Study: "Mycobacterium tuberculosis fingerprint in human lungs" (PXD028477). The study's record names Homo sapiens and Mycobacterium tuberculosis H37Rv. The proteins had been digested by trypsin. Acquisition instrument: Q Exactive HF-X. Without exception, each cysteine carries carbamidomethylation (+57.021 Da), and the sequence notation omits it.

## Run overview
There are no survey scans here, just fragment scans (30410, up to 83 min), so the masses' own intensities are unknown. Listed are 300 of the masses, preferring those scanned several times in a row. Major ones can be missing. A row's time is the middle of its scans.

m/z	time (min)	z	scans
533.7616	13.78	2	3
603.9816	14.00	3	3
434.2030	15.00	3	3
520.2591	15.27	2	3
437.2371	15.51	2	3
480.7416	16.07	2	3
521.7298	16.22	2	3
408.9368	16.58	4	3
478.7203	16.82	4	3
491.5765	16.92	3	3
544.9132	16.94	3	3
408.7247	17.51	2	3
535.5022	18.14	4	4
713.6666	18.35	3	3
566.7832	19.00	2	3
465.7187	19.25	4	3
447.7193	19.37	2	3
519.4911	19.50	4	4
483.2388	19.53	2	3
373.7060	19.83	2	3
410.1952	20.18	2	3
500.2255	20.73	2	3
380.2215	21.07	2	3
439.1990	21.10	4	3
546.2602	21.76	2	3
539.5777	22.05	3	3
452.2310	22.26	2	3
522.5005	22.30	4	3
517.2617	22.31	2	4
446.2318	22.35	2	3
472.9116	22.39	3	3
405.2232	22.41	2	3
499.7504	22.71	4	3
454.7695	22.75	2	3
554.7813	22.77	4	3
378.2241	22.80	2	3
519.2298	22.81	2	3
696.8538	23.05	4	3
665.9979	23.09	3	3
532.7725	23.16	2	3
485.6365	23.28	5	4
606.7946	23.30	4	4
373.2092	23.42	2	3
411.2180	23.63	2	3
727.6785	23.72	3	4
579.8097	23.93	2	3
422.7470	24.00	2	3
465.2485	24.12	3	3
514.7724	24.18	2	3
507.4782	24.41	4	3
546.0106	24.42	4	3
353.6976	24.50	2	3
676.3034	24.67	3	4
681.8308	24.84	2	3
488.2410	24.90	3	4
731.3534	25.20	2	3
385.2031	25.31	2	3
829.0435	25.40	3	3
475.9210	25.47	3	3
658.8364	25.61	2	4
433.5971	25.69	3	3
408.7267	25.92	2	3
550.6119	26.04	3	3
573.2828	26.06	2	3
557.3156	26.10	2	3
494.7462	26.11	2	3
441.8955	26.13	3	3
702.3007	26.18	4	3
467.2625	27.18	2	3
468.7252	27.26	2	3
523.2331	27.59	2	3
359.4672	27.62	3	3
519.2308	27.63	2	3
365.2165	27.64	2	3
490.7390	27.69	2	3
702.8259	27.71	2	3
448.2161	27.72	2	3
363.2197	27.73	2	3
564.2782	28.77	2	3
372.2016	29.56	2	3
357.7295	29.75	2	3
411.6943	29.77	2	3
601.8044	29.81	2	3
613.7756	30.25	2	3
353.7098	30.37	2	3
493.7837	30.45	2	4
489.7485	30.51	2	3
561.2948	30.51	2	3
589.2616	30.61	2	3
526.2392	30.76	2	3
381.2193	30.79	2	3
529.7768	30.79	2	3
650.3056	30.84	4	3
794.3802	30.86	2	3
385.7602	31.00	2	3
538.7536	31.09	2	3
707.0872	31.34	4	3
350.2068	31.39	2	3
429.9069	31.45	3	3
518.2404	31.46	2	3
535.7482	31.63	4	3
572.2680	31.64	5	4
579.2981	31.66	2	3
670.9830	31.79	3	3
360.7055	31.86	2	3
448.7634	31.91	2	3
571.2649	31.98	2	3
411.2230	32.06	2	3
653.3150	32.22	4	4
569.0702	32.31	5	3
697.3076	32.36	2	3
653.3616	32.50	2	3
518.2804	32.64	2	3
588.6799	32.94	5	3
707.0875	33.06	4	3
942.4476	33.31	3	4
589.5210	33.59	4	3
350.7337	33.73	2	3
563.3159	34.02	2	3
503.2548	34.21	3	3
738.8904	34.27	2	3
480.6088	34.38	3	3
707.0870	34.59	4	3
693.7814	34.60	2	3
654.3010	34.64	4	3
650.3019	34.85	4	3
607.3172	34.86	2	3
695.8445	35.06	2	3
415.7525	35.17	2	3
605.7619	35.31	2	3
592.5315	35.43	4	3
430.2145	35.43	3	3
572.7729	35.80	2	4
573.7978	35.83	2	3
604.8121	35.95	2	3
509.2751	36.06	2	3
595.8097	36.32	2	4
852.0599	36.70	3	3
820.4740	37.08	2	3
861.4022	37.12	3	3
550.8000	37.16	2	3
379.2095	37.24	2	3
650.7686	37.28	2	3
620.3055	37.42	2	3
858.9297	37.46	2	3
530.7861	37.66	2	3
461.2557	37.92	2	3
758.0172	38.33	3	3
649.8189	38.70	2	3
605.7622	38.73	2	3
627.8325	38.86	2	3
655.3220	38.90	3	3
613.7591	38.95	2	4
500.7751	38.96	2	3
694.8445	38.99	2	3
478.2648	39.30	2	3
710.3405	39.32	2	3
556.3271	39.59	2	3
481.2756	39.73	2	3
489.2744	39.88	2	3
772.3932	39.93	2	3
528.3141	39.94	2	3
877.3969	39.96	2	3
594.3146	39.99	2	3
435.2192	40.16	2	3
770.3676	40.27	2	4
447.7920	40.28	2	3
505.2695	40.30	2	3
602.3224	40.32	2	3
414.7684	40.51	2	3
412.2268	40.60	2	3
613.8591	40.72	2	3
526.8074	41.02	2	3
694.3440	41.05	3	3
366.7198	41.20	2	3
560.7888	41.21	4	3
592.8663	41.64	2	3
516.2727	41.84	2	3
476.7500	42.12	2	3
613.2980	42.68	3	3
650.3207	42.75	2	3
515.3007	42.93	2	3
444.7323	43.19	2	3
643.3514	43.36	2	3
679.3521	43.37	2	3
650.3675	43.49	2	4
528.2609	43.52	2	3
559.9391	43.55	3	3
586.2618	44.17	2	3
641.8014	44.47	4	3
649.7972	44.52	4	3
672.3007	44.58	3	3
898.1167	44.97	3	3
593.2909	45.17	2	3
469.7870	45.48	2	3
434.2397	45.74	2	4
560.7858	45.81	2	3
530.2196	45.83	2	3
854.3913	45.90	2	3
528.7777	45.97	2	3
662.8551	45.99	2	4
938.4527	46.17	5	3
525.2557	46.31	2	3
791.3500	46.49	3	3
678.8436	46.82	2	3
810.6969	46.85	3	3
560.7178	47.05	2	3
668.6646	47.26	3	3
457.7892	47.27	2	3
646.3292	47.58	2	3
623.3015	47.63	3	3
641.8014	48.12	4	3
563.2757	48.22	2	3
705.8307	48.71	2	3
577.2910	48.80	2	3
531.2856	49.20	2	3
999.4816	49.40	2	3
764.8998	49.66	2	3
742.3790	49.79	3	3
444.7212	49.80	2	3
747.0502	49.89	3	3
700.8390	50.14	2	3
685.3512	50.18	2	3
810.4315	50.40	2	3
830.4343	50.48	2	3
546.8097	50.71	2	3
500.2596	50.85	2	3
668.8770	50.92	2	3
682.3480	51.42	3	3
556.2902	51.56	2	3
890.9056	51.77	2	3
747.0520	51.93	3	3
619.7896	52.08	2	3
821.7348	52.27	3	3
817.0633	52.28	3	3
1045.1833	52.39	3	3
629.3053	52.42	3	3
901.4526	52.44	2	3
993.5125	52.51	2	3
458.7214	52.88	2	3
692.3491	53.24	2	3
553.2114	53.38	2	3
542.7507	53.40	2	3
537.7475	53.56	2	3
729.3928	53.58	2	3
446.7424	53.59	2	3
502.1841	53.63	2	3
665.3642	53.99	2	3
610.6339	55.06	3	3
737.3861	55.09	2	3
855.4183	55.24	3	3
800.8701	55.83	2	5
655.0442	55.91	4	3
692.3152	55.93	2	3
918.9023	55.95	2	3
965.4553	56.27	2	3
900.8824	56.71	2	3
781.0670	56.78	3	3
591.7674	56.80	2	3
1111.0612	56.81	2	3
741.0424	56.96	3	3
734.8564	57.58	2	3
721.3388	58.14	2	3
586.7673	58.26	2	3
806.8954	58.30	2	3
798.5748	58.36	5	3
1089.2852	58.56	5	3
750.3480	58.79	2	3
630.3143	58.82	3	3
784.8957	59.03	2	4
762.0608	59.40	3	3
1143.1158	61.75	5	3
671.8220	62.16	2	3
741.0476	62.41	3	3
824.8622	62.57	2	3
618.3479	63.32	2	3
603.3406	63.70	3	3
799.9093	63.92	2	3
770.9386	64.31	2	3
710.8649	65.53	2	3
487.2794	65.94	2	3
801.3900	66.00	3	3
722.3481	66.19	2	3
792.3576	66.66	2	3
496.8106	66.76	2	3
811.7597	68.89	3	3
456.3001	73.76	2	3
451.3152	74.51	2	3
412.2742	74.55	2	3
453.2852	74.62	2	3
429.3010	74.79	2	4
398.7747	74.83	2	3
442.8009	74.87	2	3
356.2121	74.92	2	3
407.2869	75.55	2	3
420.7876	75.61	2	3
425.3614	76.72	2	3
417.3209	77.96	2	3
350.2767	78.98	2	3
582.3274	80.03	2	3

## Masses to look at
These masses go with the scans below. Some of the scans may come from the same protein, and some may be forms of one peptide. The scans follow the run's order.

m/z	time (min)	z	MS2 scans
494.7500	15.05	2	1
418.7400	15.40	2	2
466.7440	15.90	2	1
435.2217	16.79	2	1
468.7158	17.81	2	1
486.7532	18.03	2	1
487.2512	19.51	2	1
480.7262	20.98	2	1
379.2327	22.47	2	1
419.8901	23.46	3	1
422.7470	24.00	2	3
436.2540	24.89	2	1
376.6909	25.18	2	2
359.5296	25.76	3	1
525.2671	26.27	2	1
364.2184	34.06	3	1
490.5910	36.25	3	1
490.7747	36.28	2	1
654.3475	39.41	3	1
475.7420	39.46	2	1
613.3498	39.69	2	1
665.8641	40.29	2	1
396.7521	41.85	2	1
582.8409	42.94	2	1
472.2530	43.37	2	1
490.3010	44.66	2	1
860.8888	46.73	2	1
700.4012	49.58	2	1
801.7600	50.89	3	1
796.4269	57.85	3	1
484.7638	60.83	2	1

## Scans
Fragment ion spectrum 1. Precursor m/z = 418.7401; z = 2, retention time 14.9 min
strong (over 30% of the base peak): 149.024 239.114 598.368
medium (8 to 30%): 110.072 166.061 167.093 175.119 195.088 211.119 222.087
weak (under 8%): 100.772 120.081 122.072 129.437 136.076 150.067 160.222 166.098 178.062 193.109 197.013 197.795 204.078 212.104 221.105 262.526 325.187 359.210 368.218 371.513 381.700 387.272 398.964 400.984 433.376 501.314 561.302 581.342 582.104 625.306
Peaks accounted for: 175.119 -> y1, 387.272 -> y3, 501.314 -> y4, 598.368 -> y5, 368.218 -> y6(2+), 239.114 -> b2, 581.342 -> y5-NH3, 221.105 -> b2-H2O, 211.119 -> a2, 212.104 -> internal-PN, 325.187 -> internal-PNL, 110.072 -> imm. H
Candidate: THPNLVR
Certainty: secure, 99%
Other contenders: none close
Protein: Transcription termination/antitermination protein NusA (nusA, P9WIV3)

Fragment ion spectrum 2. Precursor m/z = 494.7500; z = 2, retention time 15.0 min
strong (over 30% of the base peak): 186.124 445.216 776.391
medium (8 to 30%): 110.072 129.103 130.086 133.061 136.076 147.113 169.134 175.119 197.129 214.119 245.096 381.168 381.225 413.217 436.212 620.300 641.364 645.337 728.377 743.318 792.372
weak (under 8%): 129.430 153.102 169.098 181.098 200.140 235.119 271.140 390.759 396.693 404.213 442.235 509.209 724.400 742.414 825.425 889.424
Peaks accounted for: 147.113 -> y1, 381.225 -> y3, 645.337 -> y5, 792.372 -> y6, 396.693 -> y6(2+), 889.424 -> y7, 445.216 -> y7(2+), 197.129 -> b2, 129.103 -> y1-H2O, 130.086 -> y1-NH3, 728.377 -> y6-CH4SO, 825.425 -> y7-CH4SO, 413.217 -> y7-CH4SO(2+), 436.212 -> y7-H2O(2+), 169.134 -> a2, 235.119 -> internal-PH, 245.096 -> internal-PM(+15.99), 509.209 -> internal-PM(+15.99)YT, 743.318 -> internal-PM(+15.99)YTPH, 110.072 -> imm. H, 136.076 -> imm. Y
Candidate: VPM(+15.99)YTPHK
Certainty: secure, 99%
Other contenders: none close
Protein: Glutamine synthetase (glnA2, P9WN37)

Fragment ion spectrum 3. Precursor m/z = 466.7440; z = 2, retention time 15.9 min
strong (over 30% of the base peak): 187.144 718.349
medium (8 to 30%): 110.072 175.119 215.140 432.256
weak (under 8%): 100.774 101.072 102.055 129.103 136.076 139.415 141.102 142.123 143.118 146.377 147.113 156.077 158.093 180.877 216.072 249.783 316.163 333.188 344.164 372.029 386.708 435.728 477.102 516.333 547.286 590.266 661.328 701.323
Peaks accounted for: 175.119 -> y1, 333.188 -> y3, 432.256 -> y4, 547.286 -> y5, 661.328 -> y6, 718.349 -> y7, 215.140 -> b2, 158.093 -> y1-NH3, 316.163 -> y3-NH3, 701.323 -> y7-NH3, 187.144 -> a2
Candidate: TIGNDVSAR
Certainty: secure, 99%
Other contenders: none close
Protein: Protein Rv2993c (Rv2993c, I6Y276)

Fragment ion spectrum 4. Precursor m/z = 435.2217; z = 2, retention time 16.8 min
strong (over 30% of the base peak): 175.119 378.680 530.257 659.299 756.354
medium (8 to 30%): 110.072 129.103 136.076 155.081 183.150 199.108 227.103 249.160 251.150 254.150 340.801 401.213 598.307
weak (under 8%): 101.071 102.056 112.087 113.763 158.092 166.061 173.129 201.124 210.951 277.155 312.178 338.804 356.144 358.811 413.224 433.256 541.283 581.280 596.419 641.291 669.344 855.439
Peaks accounted for: 175.119 -> y1, 401.213 -> y3, 530.257 -> y4, 659.299 -> y5, 756.354 -> y6, 378.680 -> y6(2+), 158.092 -> y1-NH3, 641.291 -> y5-H2O, 183.150 -> a2, 199.108 -> internal-PE-CO, 227.103 -> internal-PE, 356.144 -> internal-PEE, 102.056 -> imm. E, 112.087 -> imm. R-NH3
Candidate: LPEEPER
Certainty: secure, 99%
Other contenders: none close
Protein: Mycocerosic acid synthase-like polyketide synthase (pks5, O53901) (or a close relative)
Probably mixed in: LHSLVSAGQTHR [z=3] - 251.150 -> b2, 312.178 -> y2, 413.224 -> y3, 541.283 -> y4, 598.307 -> y5, 669.344 -> y6, 855.439 -> y8

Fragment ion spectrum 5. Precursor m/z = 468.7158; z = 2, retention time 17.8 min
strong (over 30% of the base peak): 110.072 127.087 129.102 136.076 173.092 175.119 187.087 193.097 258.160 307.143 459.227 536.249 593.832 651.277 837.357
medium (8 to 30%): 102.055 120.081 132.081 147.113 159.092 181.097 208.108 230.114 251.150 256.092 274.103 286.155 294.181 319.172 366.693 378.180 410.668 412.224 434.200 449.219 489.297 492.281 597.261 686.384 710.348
Peaks accounted for: 147.113 -> y1, 307.143 -> y2, 378.180 -> y3, 449.219 -> y4, 536.249 -> y5, 651.277 -> y6, 837.357 -> y7, 286.155 -> b2, 129.102 -> y1-H2O, 410.668 -> y7-NH3(2+), 258.160 -> a2, 230.114 -> internal-SAA, 256.092 -> internal-DSA-H2O, 274.103 -> internal-DSA, 159.092 -> imm. W
Candidate: VWDSAACK
Certainty: secure, 99%
Other contenders: none close
Protein: ESX-3 secretion system protein EccD3 (eccD3, P9WNQ3)

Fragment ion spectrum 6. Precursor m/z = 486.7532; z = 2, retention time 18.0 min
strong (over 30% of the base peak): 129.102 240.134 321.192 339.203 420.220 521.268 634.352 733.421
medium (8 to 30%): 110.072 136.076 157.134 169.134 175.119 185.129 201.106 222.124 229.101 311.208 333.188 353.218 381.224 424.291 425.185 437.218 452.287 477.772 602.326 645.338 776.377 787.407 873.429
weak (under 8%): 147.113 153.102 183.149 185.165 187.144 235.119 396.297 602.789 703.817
Against scan 2, this peptide measures about 15.99 Da lighter. Shared peaks include scan 2's y1, y3 and y5. Moved by the same mass, divided by the ion's charge: scan 2's y6 to 776.377, y7 to 873.429, y7(2+) to 437.218.
Peaks accounted for: 147.113 -> y1, 381.224 -> y3, 645.338 -> y5, 776.377 -> y6, 873.429 -> y7, 437.218 -> y7(2+), 129.102 -> y1-H2O, 169.134 -> a2, 110.072 -> imm. H, 136.076 -> imm. Y
Candidate: VPMYTPHK
Certainty: probable, 90%
Other contenders: none close
Protein: Glutamine synthetase (glnA2, P9WN37)

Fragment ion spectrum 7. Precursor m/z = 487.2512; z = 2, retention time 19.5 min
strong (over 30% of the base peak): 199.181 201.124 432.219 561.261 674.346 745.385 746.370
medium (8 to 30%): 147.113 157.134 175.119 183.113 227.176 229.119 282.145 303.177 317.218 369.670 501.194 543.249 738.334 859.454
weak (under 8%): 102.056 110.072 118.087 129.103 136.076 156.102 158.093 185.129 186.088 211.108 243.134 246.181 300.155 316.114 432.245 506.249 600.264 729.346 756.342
Peaks accounted for: 175.119 -> y1, 303.177 -> y3, 432.219 -> y4, 561.261 -> y5, 674.346 -> y6, 745.385 -> y7, 229.119 -> b2, 300.155 -> b3, 158.093 -> y1-NH3, 543.249 -> y5-H2O, 211.108 -> b2-H2O, 282.145 -> b3-H2O, 102.056 -> a1, 201.124 -> a2, 157.134 -> internal-AL-CO, 185.129 -> internal-AL, 243.134 -> internal-LE, 316.114 -> internal-EEG
Candidate: EVALEEGAR
Certainty: secure, 99%
Other contenders: none close
Protein: Glutamine synthetase (glnA2, P9WN37)

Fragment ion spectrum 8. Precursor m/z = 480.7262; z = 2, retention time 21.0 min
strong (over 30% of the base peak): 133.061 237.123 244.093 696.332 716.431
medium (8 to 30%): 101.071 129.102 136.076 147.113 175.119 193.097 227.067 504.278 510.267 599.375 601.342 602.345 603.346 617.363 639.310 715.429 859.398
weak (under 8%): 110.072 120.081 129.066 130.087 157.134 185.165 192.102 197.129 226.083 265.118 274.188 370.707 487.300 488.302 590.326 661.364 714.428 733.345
Peaks accounted for: 175.119 -> y1, 510.267 -> y4, 639.310 -> y5, 696.332 -> y6, 859.398 -> y7, 265.118 -> b2, 237.123 -> a2, 120.081 -> imm. F, 136.076 -> imm. Y
Candidate: TYGEFSTR
Certainty: secure, 99%
Other contenders: none close
Protein: Transcription termination/antitermination protein NusA (nusA, P9WIV3)

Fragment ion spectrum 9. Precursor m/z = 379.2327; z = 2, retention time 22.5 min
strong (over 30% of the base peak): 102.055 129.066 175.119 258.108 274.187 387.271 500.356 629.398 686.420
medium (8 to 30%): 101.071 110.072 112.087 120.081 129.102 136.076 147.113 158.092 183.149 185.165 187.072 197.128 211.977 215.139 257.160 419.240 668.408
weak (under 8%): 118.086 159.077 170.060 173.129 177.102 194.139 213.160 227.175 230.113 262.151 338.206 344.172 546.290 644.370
Peaks accounted for: 175.119 -> y1, 274.187 -> y2, 387.271 -> y3, 500.356 -> y4, 629.398 -> y5, 686.420 -> y6, 129.066 -> b2, 258.108 -> b3, 158.092 -> y1-NH3, 257.160 -> y2-NH3, 668.408 -> y6-H2O, 101.071 -> a2, 230.113 -> a3, 159.077 -> internal-GE-CO, 185.165 -> internal-LV-CO, 187.072 -> internal-GE, 213.160 -> internal-LV, 227.175 -> internal-IL, 102.055 -> imm. E, 112.087 -> imm. R-NH3
Candidate: AGEILVR
Certainty: secure, 99%
Other contenders: none close
Protein: Large ribosomal subunit protein bL27 (rpmA, P9WHB3)

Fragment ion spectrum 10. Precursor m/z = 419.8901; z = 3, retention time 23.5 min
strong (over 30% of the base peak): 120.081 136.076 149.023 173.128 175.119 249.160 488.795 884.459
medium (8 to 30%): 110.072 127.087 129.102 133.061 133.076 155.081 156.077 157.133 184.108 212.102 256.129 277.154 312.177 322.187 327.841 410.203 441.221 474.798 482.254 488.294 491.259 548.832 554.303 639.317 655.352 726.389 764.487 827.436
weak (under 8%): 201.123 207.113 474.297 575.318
Peaks accounted for: 175.119 -> y1, 312.177 -> y2, 441.221 -> y3, 554.303 -> y4, 655.352 -> y5, 726.389 -> y6, 827.436 -> y7, 884.459 -> y8, 491.259 -> y9(2+), 327.841 -> y9(3+), 277.154 -> b2, 482.254 -> y9-H2O(2+), 249.160 -> a2, 127.087 -> internal-PG-CO, 155.081 -> internal-PG, 256.129 -> internal-PGT, 110.072 -> imm. H, 136.076 -> imm. Y
Candidate: YLPGTATIEHR
Certainty: secure, 99%
Other contenders: none close
Protein: Conserved protein (Rv1598c, O06592)

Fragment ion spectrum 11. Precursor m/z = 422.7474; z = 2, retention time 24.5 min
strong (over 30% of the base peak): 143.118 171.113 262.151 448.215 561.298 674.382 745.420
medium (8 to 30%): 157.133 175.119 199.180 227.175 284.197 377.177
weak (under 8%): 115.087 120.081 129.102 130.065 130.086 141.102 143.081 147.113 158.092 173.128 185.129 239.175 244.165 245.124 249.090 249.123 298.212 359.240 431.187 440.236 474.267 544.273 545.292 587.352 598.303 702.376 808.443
Peaks accounted for: 175.119 -> y1, 262.151 -> y2, 377.177 -> y3, 448.215 -> y4, 561.298 -> y5, 674.382 -> y6, 745.420 -> y7, 171.113 -> b2, 284.197 -> b3, 158.092 -> y1-NH3, 245.124 -> y2-NH3, 431.187 -> y4-NH3, 544.273 -> y5-NH3, 143.118 -> a2, 157.133 -> internal-AI-CO, 185.129 -> internal-AI, 199.180 -> internal-IL-CO, 227.175 -> internal-IL, 298.212 -> internal-AIL
Candidate: VAILADSR
Certainty: secure, 99%
Other contenders: none close
Protein: ESX-3 secretion system protein EccD3 (eccD3, P9WNQ3)

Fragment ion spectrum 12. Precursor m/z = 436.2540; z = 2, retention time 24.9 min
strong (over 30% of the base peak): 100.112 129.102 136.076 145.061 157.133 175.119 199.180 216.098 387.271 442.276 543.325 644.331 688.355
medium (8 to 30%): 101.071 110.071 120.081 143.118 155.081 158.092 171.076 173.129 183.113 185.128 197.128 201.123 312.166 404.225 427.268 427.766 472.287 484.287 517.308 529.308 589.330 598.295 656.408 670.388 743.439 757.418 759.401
Peaks accounted for: 175.119 -> y1, 442.276 -> y4, 543.325 -> y5, 656.408 -> y6, 145.061 -> b2, 216.098 -> b3, 158.092 -> y1-NH3
Candidate: SGALTGPLR
Certainty: secure, 98%
Other contenders: none close
Protein: Holliday junction branch migration complex subunit RuvB (ruvB, P9WGW1)

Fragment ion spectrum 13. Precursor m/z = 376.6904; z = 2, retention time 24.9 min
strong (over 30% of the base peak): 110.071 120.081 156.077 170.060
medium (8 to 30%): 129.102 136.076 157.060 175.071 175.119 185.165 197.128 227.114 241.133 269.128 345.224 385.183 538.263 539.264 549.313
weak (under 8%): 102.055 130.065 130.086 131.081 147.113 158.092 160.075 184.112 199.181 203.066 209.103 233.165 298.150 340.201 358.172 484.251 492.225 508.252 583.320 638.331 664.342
Peaks accounted for: 175.119 -> y1, 345.224 -> y3, 549.313 -> y5, 664.342 -> y6, 203.066 -> b2, 158.092 -> y1-NH3, 175.071 -> a2, 120.081 -> imm. F
Candidate: SDGFGLR picked at isotope +1
Certainty: favoured, 70%
Other contenders: none close
Protein: Esterase Rv1288 (Rv1288, P9WM39), if the peptide is right

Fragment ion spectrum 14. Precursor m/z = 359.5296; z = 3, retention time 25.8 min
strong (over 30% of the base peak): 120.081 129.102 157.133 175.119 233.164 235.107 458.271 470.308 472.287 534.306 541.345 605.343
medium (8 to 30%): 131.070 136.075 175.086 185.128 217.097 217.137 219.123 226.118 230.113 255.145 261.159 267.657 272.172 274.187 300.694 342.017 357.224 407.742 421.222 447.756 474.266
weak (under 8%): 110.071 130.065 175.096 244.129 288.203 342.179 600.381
Peaks accounted for: 175.119 -> y1, 288.203 -> y2, 472.287 -> y4, 600.381 -> y5, 300.694 -> y5(2+), 407.742 -> y7(2+), 357.224 -> y3-H2O, 235.107 -> a2, 120.081 -> imm. F
Candidate: DFVDKPSLR
Certainty: secure, 99%
Other contenders: none close
Protein: Large ribosomal subunit protein bL19 (rplS, P9WHC9)

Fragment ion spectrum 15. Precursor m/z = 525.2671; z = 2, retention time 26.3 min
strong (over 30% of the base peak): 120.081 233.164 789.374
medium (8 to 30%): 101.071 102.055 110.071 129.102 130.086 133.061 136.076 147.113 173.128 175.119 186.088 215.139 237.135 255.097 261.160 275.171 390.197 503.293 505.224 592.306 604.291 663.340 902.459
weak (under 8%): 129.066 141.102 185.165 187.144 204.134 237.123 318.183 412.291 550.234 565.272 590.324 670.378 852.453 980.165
Peaks accounted for: 147.113 -> y1, 204.134 -> y2, 275.171 -> y3, 390.197 -> y4, 505.224 -> y5, 604.291 -> y6, 789.374 -> y8, 902.459 -> y9, 261.160 -> b2, 318.183 -> b3, 129.102 -> y1-H2O, 130.086 -> y1-NH3, 233.164 -> a2, 129.066 -> internal-AG, 186.088 -> internal-GQ, 101.071 -> imm. Q, 120.081 -> imm. F
Candidate: FLGQVDDAGK
Certainty: secure, 99%
Other contenders: none close
Protein: Phosphatidyl-myo-inositol mannosyltransferase (pimA, P9WMZ5)

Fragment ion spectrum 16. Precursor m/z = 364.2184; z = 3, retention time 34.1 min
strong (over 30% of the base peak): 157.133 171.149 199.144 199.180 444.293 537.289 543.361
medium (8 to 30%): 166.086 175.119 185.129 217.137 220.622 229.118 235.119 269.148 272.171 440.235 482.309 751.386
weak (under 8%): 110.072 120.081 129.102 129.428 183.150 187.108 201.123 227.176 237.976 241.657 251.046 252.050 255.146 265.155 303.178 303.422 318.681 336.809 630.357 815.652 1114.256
Peaks accounted for: 175.119 -> y1, 303.178 -> y3, 440.235 -> y4, 220.622 -> y4(2+), 537.289 -> y5, 269.148 -> y5(2+), 318.681 -> y6(2+), 751.386 -> y7, 227.176 -> b2, 199.180 -> a2, 110.072 -> imm. H
Candidate: LILDVPHAGR
Certainty: secure, 99%
Other contenders: none close
Protein: Mycocerosic acid synthase-like polyketide synthase (pks5, O53901)

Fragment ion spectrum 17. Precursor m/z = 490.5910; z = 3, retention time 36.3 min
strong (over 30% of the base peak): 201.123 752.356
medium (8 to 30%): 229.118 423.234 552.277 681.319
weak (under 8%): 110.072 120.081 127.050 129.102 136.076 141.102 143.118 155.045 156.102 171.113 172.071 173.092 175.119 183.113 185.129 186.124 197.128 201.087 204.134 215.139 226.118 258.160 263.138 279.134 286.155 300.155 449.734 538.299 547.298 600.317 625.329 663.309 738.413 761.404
Peaks accounted for: -
Candidate: none found
Several fragments fit a peptide of similar m/z: DIAEEFTR [z=2] - 175.119 -> y1, 229.118 -> b2, 300.155 -> b3, 423.234 -> y3, 552.277 -> y4, 681.319 -> y5, 752.356 -> y6

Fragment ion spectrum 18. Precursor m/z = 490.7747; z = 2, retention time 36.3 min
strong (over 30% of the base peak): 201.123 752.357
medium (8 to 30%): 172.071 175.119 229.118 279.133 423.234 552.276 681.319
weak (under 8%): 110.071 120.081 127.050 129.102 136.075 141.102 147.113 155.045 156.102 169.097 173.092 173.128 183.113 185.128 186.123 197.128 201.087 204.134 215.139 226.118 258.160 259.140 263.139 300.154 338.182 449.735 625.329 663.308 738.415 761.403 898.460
Peaks accounted for: 175.119 -> y1, 338.182 -> y2, 625.329 -> y5, 738.415 -> y6, 215.139 -> a2, 136.075 -> imm. Y
Candidate: ELLSTVYR
Certainty: favoured, 70%
Other contenders: none close
Protein: Mycocerosic acid synthase-like polyketide synthase (pks5, O53901), if the peptide is right
Probably mixed in: DIAEEFTR [z=2] - 229.118 -> b2, 300.154 -> b3, 423.234 -> y3, 552.276 -> y4, 681.319 -> y5, 752.357 -> y6

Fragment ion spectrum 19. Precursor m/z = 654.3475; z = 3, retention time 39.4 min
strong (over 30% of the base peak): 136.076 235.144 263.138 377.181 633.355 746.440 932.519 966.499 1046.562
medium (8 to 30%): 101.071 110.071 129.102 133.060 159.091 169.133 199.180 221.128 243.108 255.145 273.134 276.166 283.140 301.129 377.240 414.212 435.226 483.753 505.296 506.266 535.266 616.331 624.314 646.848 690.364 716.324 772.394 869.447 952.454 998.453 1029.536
Peaks accounted for: 276.166 -> y2, 646.848 -> y11(2+), 690.364 -> y12(2+), 221.128 -> a2, 110.071 -> imm. H
Candidate: TFPVHSPNIDHIEVVTR
Certainty: uncertain, 60%
Other contenders: none close
Protein: Large ribosomal subunit protein bL19 (rplS, P9WHC9), if the peptide is right
Probably mixed in: TTGDPPFPGQPPPVANDTR [z=3] - 716.324 -> b7, 772.394 -> y7, 869.447 -> y8, 966.499 -> y9, 998.453 -> b10

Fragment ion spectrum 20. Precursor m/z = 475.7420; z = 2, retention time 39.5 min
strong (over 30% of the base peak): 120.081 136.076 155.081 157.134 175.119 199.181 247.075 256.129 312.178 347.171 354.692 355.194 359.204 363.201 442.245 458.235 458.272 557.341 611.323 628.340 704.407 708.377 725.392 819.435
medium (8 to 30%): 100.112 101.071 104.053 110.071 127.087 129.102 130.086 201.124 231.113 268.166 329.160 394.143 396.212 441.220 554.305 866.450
Peaks accounted for: 175.119 -> y1, 359.204 -> y3, 458.272 -> y4, 557.341 -> y5, 704.407 -> y6, 819.435 -> y7, 247.075 -> b2, 394.143 -> b3, 104.053 -> imm. M, 120.081 -> imm. F
Candidate: MDFVVPSR
Certainty: secure, 99%
Other contenders: none close
Protein: Large ribosomal subunit assembly factor BipA (typA, O06563)
Probably mixed in: QFAIPGTPGLEHR [z=3] - 312.178 -> y2, 347.171 -> b3, 441.220 -> y3, 554.305 -> y4, 611.323 -> y5, 708.377 -> y6, 866.450 -> y8

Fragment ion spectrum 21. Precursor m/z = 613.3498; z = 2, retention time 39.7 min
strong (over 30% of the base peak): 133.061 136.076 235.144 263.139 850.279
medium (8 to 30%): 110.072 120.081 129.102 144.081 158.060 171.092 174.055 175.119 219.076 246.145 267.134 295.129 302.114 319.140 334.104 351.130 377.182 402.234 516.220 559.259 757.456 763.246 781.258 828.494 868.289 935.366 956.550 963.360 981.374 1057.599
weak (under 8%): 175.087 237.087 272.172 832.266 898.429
Peaks accounted for: 175.119 -> y1, 757.456 -> y7, 828.494 -> y8, 956.550 -> y9, 1057.599 -> y10
Candidate: APTQAEVAAVLR
Certainty: probable, 90%
Other contenders: none close
Protein: Probable membrane protein (Rv1920, O53962)

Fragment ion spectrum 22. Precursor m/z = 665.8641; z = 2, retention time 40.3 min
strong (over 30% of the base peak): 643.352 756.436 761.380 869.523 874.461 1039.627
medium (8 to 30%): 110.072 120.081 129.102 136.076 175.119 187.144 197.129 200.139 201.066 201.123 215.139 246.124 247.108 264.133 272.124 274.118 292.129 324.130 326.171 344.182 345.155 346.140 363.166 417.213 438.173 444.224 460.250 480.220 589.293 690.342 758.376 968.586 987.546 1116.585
Peaks accounted for: 175.119 -> y1, 460.250 -> y4, 589.293 -> y5, 690.342 -> y6, 761.380 -> y7, 874.461 -> y8, 987.546 -> y9, 1116.585 -> y10, 215.139 -> b2, 344.182 -> b3, 197.129 -> b2-H2O, 326.171 -> b3-H2O, 187.144 -> a2
Candidate: ITELLATEGVER
Certainty: secure, 99%
Other contenders: none close
Protein: Large ribosomal subunit assembly factor BipA (typA, O06563)

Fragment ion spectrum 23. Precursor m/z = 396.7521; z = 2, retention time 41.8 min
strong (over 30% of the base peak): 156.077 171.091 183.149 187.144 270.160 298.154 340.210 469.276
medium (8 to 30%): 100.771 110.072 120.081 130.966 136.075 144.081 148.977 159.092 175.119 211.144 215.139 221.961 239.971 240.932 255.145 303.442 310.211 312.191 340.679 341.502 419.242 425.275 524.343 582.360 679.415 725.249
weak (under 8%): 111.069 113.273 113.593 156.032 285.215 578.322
Peaks accounted for: 156.077 -> y1, 255.145 -> y2, 469.276 -> y4, 582.360 -> y5, 679.415 -> y6, 340.210 -> y6(2+), 211.144 -> b2, 425.275 -> b4, 183.149 -> a2, 187.144 -> internal-LT-CO, 215.139 -> internal-LT, 312.191 -> internal-PLT, 524.343 -> internal-PLTLV, 110.072 -> imm. H
Candidate: IPLTLVH
Certainty: secure, 99%
Other contenders: none close
Protein: Universal stress protein Rv2623 (Rv2623, P9WFD7)

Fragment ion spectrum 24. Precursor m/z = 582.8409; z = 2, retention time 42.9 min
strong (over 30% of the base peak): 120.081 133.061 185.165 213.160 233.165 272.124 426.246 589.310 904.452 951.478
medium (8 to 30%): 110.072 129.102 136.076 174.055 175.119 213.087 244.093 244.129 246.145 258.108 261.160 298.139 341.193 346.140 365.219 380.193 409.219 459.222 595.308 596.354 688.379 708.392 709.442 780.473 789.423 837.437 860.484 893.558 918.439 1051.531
Peaks accounted for: 341.193 -> y3, 596.354 -> y6, 709.442 -> y7, 780.473 -> y8, 893.558 -> y9, 272.124 -> b3, 129.102 -> y1-H2O, 244.129 -> a3, 110.072 -> imm. H
Candidate: DGVLAIALAHGK
Certainty: probable, 90%
Other contenders: none close
Protein: Conserved protein (Rv1598c, O06592)

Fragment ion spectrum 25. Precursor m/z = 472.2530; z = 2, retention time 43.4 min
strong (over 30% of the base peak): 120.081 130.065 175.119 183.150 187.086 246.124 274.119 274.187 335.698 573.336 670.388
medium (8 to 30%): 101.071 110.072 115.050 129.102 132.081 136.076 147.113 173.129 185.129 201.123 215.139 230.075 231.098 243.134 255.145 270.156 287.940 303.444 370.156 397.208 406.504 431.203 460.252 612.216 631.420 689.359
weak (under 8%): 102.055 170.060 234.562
Peaks accounted for: 175.119 -> y1, 274.187 -> y2, 460.252 -> y4, 573.336 -> y5, 670.388 -> y6, 335.698 -> y6(2+), 274.119 -> b2, 246.124 -> a2, 185.129 -> internal-LA, 397.208 -> internal-PLAD
Candidate: SWPLADVR
Certainty: probable, 85%
Other contenders: none close
Protein: Protein Rv2993c (Rv2993c, I6Y276)

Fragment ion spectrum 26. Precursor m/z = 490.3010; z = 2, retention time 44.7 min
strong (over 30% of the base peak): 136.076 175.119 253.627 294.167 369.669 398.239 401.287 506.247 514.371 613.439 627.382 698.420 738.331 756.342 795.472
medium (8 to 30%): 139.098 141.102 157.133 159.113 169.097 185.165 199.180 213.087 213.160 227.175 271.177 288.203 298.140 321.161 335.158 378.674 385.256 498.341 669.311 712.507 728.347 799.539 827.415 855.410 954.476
Peaks accounted for: 175.119 -> y1, 288.203 -> y2, 385.256 -> y3, 498.341 -> y4, 627.382 -> y5, 698.420 -> y6, 795.472 -> y7, 398.239 -> y7(2+), 271.177 -> y2-NH3, 157.133 -> a2, 298.140 -> internal-PAE
Candidate: ALPAELPLR
Certainty: secure, 99%
Other contenders: none close
Protein: ESX-3 secretion system protein EccD3 (eccD3, P9WNQ3)
Probably mixed in: RHPDYSVVLLLR [z=3] - 294.167 -> b2, 401.287 -> y3, 506.247 -> b4, 514.371 -> y4, 613.439 -> y5, 669.311 -> b5, 712.507 -> y6, 756.342 -> b6, 799.539 -> y7, 855.410 -> b7, 954.476 -> b8

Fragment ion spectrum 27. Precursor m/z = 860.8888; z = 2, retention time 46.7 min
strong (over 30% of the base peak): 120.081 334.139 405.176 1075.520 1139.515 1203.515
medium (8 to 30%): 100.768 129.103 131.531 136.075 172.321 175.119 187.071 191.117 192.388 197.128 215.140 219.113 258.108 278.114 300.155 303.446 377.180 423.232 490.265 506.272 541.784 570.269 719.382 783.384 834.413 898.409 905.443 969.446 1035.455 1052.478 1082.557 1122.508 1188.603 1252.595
Peaks accounted for: 175.119 -> y1, 423.232 -> y3, 570.269 -> y4, 783.384 -> y6, 898.409 -> y7, 969.446 -> y8, 1203.515 -> y10, 219.113 -> b2, 334.139 -> b3, 405.176 -> b4, 506.272 -> y4-CH4SO, 719.382 -> y6-CH4SO, 834.413 -> y7-CH4SO, 905.443 -> y8-CH4SO, 1052.478 -> y9-CH4SO, 1139.515 -> y10-CH4SO, 1252.595 -> y11-CH4SO, 191.117 -> a2, 377.180 -> a4, 187.071 -> internal-AD, 258.108 -> internal-ADA, 300.155 -> internal-DAL, 120.081 -> imm. F
Candidate: FADALSM(+15.99)ADNVM(+15.99)TFR
Certainty: secure, 99%
Other contenders: none close
Protein: Glutamine synthetase (glnA2, P9WN37)

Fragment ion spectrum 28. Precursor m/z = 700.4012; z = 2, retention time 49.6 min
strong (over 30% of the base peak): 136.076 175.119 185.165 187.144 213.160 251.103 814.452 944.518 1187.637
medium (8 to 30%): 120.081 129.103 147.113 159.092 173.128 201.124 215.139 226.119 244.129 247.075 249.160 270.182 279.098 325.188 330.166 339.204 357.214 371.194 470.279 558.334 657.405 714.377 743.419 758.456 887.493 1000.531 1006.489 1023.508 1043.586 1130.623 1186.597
Peaks accounted for: 175.119 -> y1, 558.334 -> y5, 657.405 -> y6, 758.456 -> y7, 887.493 -> y8, 944.518 -> y9, 1043.586 -> y10, 1130.623 -> y11, 1187.637 -> y12, 213.160 -> b2, 270.182 -> b3, 357.214 -> b4, 339.204 -> b4-H2O, 185.165 -> a2, 173.128 -> internal-TV-CO, 201.124 -> internal-TV, 226.119 -> internal-VGS-H2O, 244.129 -> internal-VGS, 330.166 -> internal-ETV
Candidate: LVGSVGETVAQLAR
Certainty: secure, 99%
Other contenders: none close
Protein: Universal stress protein Rv2623 (Rv2623, P9WFD7)

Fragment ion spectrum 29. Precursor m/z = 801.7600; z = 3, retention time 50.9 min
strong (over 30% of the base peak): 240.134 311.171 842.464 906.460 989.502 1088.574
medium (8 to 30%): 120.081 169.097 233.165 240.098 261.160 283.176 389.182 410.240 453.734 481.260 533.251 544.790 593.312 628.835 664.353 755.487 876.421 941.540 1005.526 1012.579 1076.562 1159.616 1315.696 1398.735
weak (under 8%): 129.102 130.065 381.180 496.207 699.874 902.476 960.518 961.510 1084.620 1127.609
Peaks accounted for: 381.180 -> y3, 496.207 -> y4, 906.460 -> y8, 453.734 -> y8(2+), 1005.526 -> y9, 1076.562 -> y10, 1315.696 -> y13, 876.421 -> b9, 989.502 -> b10, 1088.574 -> b11, 544.790 -> b11(2+), 593.312 -> b12(2+), 628.835 -> b13(2+), 664.353 -> b14(2+), 1398.735 -> b15, 699.874 -> b15(2+), 129.102 -> y1-H2O, 842.464 -> y8-CH4SO, 961.510 -> a10, 169.097 -> internal-PA, 240.134 -> internal-PAA, 311.171 -> internal-PAAA, 410.240 -> internal-PAAAV
Candidate: AGPPTVHSEIVPAAAVPTLVDM(+15.99)SK
Certainty: probable, 90%
Other contenders: none close
Protein: Universal stress protein Rv2623 (Rv2623, P9WFD7)

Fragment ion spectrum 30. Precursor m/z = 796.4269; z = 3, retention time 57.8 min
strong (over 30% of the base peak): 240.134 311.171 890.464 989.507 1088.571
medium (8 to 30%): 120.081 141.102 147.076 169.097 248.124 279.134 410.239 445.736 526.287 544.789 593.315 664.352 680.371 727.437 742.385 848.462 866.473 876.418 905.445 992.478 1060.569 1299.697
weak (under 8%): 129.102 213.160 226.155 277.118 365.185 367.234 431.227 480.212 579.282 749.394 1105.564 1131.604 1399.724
Against scan 29, this peptide measures about 16.00 Da lighter. Recurring here: that scan's b9, b10, b11, b11(2+), b12(2+) and b14(2+). Moved by the same mass, divided by the ion's charge: that scan's y3 to 365.185, y4 to 480.212, y8 to 890.464, y8(2+) to 445.736, y10 to 1060.569.
Peaks accounted for: 365.185 -> y3, 480.212 -> y4, 579.282 -> y5, 890.464 -> y8, 445.736 -> y8(2+), 1060.569 -> y10, 1131.604 -> y11, 1299.697 -> y13, 876.418 -> b9, 989.507 -> b10, 1088.571 -> b11, 544.789 -> b11(2+), 593.315 -> b12(2+), 664.352 -> b14(2+), 848.462 -> b18(2+), 129.102 -> y1-H2O, 141.102 -> internal-PA-CO, 169.097 -> internal-PA, 240.134 -> internal-PAA, 311.171 -> internal-PAAA, 410.239 -> internal-PAAAV, 526.287 -> internal-PTLVD
Candidate: AGPPTVHSEIVPAAAVPTLVDMSK
Certainty: probable, 90%
Other contenders: none close
Protein: Universal stress protein Rv2623 (Rv2623, P9WFD7)
Probably mixed in: VLFELSYPNEGVAR [z=2] - 213.160 -> b2, 742.385 -> y7, 905.445 -> y8, 992.478 -> y9, 1105.564 -> y10

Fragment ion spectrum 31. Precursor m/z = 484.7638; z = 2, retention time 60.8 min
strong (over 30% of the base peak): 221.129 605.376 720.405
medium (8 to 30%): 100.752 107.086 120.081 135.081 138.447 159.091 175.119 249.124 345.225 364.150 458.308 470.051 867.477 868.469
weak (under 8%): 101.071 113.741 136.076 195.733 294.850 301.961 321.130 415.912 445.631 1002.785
Peaks accounted for: 175.119 -> y1, 345.225 -> y3, 458.308 -> y4, 605.376 -> y5, 720.405 -> y6, 867.477 -> y7, 249.124 -> b2, 364.150 -> b3, 221.129 -> a2, 120.081 -> imm. F
Candidate: TFDFLGIR
Certainty: secure, 99%
Other contenders: none close
Protein: Esterase Rv1288 (Rv1288, P9WM39)

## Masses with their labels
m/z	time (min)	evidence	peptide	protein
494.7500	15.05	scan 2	VPM(+15.99)YTPHK	glnA2
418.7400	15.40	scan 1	THPNLVR	nusA
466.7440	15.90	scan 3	TIGNDVSAR	Rv2993c
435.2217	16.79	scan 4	LPEEPER	pks5 (or a close relative)
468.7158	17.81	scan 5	VWDSAACK	eccD3
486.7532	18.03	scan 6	VPMYTPHK	glnA2
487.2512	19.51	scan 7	EVALEEGAR	glnA2
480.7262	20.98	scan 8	TYGEFSTR	nusA
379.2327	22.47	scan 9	AGEILVR	rpmA
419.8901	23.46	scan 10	YLPGTATIEHR	Conserved protein (O06592)
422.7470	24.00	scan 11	VAILADSR	eccD3
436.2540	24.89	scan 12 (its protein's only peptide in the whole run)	SGALTGPLR	ruvB (rests on one peptide)
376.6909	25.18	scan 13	SDGFGLR picked at isotope +1 (uncertain)	Rv1288, if the peptide is right
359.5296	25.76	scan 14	DFVDKPSLR	rplS
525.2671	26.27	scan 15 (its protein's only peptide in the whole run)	FLGQVDDAGK	pimA (rests on one peptide)
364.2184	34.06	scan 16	LILDVPHAGR	pks5
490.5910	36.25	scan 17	no label	-
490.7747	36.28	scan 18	ELLSTVYR (uncertain)	pks5, if the peptide is right
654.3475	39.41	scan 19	TFPVHSPNIDHIEVVTR (uncertain)	rplS, if the peptide is right
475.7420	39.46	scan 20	MDFVVPSR	typA
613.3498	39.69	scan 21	APTQAEVAAVLR	Probable membrane protein (O53962)
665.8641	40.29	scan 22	ITELLATEGVER	typA
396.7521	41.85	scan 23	IPLTLVH	Rv2623
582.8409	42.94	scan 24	DGVLAIALAHGK	Conserved protein (O06592)
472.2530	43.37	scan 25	SWPLADVR	Rv2993c
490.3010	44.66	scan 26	ALPAELPLR	eccD3
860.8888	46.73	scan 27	FADALSM(+15.99)ADNVM(+15.99)TFR	glnA2
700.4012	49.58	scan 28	LVGSVGETVAQLAR	Rv2623
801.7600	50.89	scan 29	AGPPTVHSEIVPAAAVPTLVDM(+15.99)SK	Rv2623
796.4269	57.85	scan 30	AGPPTVHSEIVPAAAVPTLVDMSK	Rv2623
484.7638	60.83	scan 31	TFDFLGIR	Rv1288

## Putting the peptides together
- Scans 1 and 8: 2 peptides of Transcription termination/antitermination protein NusA (nusA, P9WIV3). These scans cover residues 103-110 and 184-190 of its 347 residues.
- Scans 2, 6, 7 and 27: 3 peptides of Glutamine synthetase (glnA2, P9WN37). These scans cover residues 201-215, 220-228 and 322-329 of its 446 residues.
- Scans 3 and 25: 2 peptides of Protein Rv2993c (Rv2993c, I6Y276). These scans cover residues 46-53 and 141-149 of its 265 residues.
- Scans 4 and 16: 2 peptides of Mycocerosic acid synthase-like polyketide synthase (pks5, O53901). These scans cover residues 914-920 and 1739-1748 of its 2108 residues. 1 of the peptides could also come from a close relative. Scan 18 may belong here too.
- Scans 5, 11 and 26: 3 peptides of ESX-3 secretion system protein EccD3 (eccD3, P9WNQ3). These scans cover residues 11-18, 23-31 and 373-380 of its 472 residues.
- Scans 10 and 24: 2 peptides of Conserved protein (Rv1598c, O06592). These scans cover residues 39-49 and 67-78 of its 136 residues.
- Scans 20 and 22: 2 peptides of Large ribosomal subunit assembly factor BipA (typA, O06563). These scans cover residues 271-282 and 460-467 of its 628 residues.
- Scans 23, 28, 29 and 30: 3 peptides of Universal stress protein Rv2623 (Rv2623, P9WFD7). These scans cover residues 36-42, 86-109 and 273-286 of its 297 residues.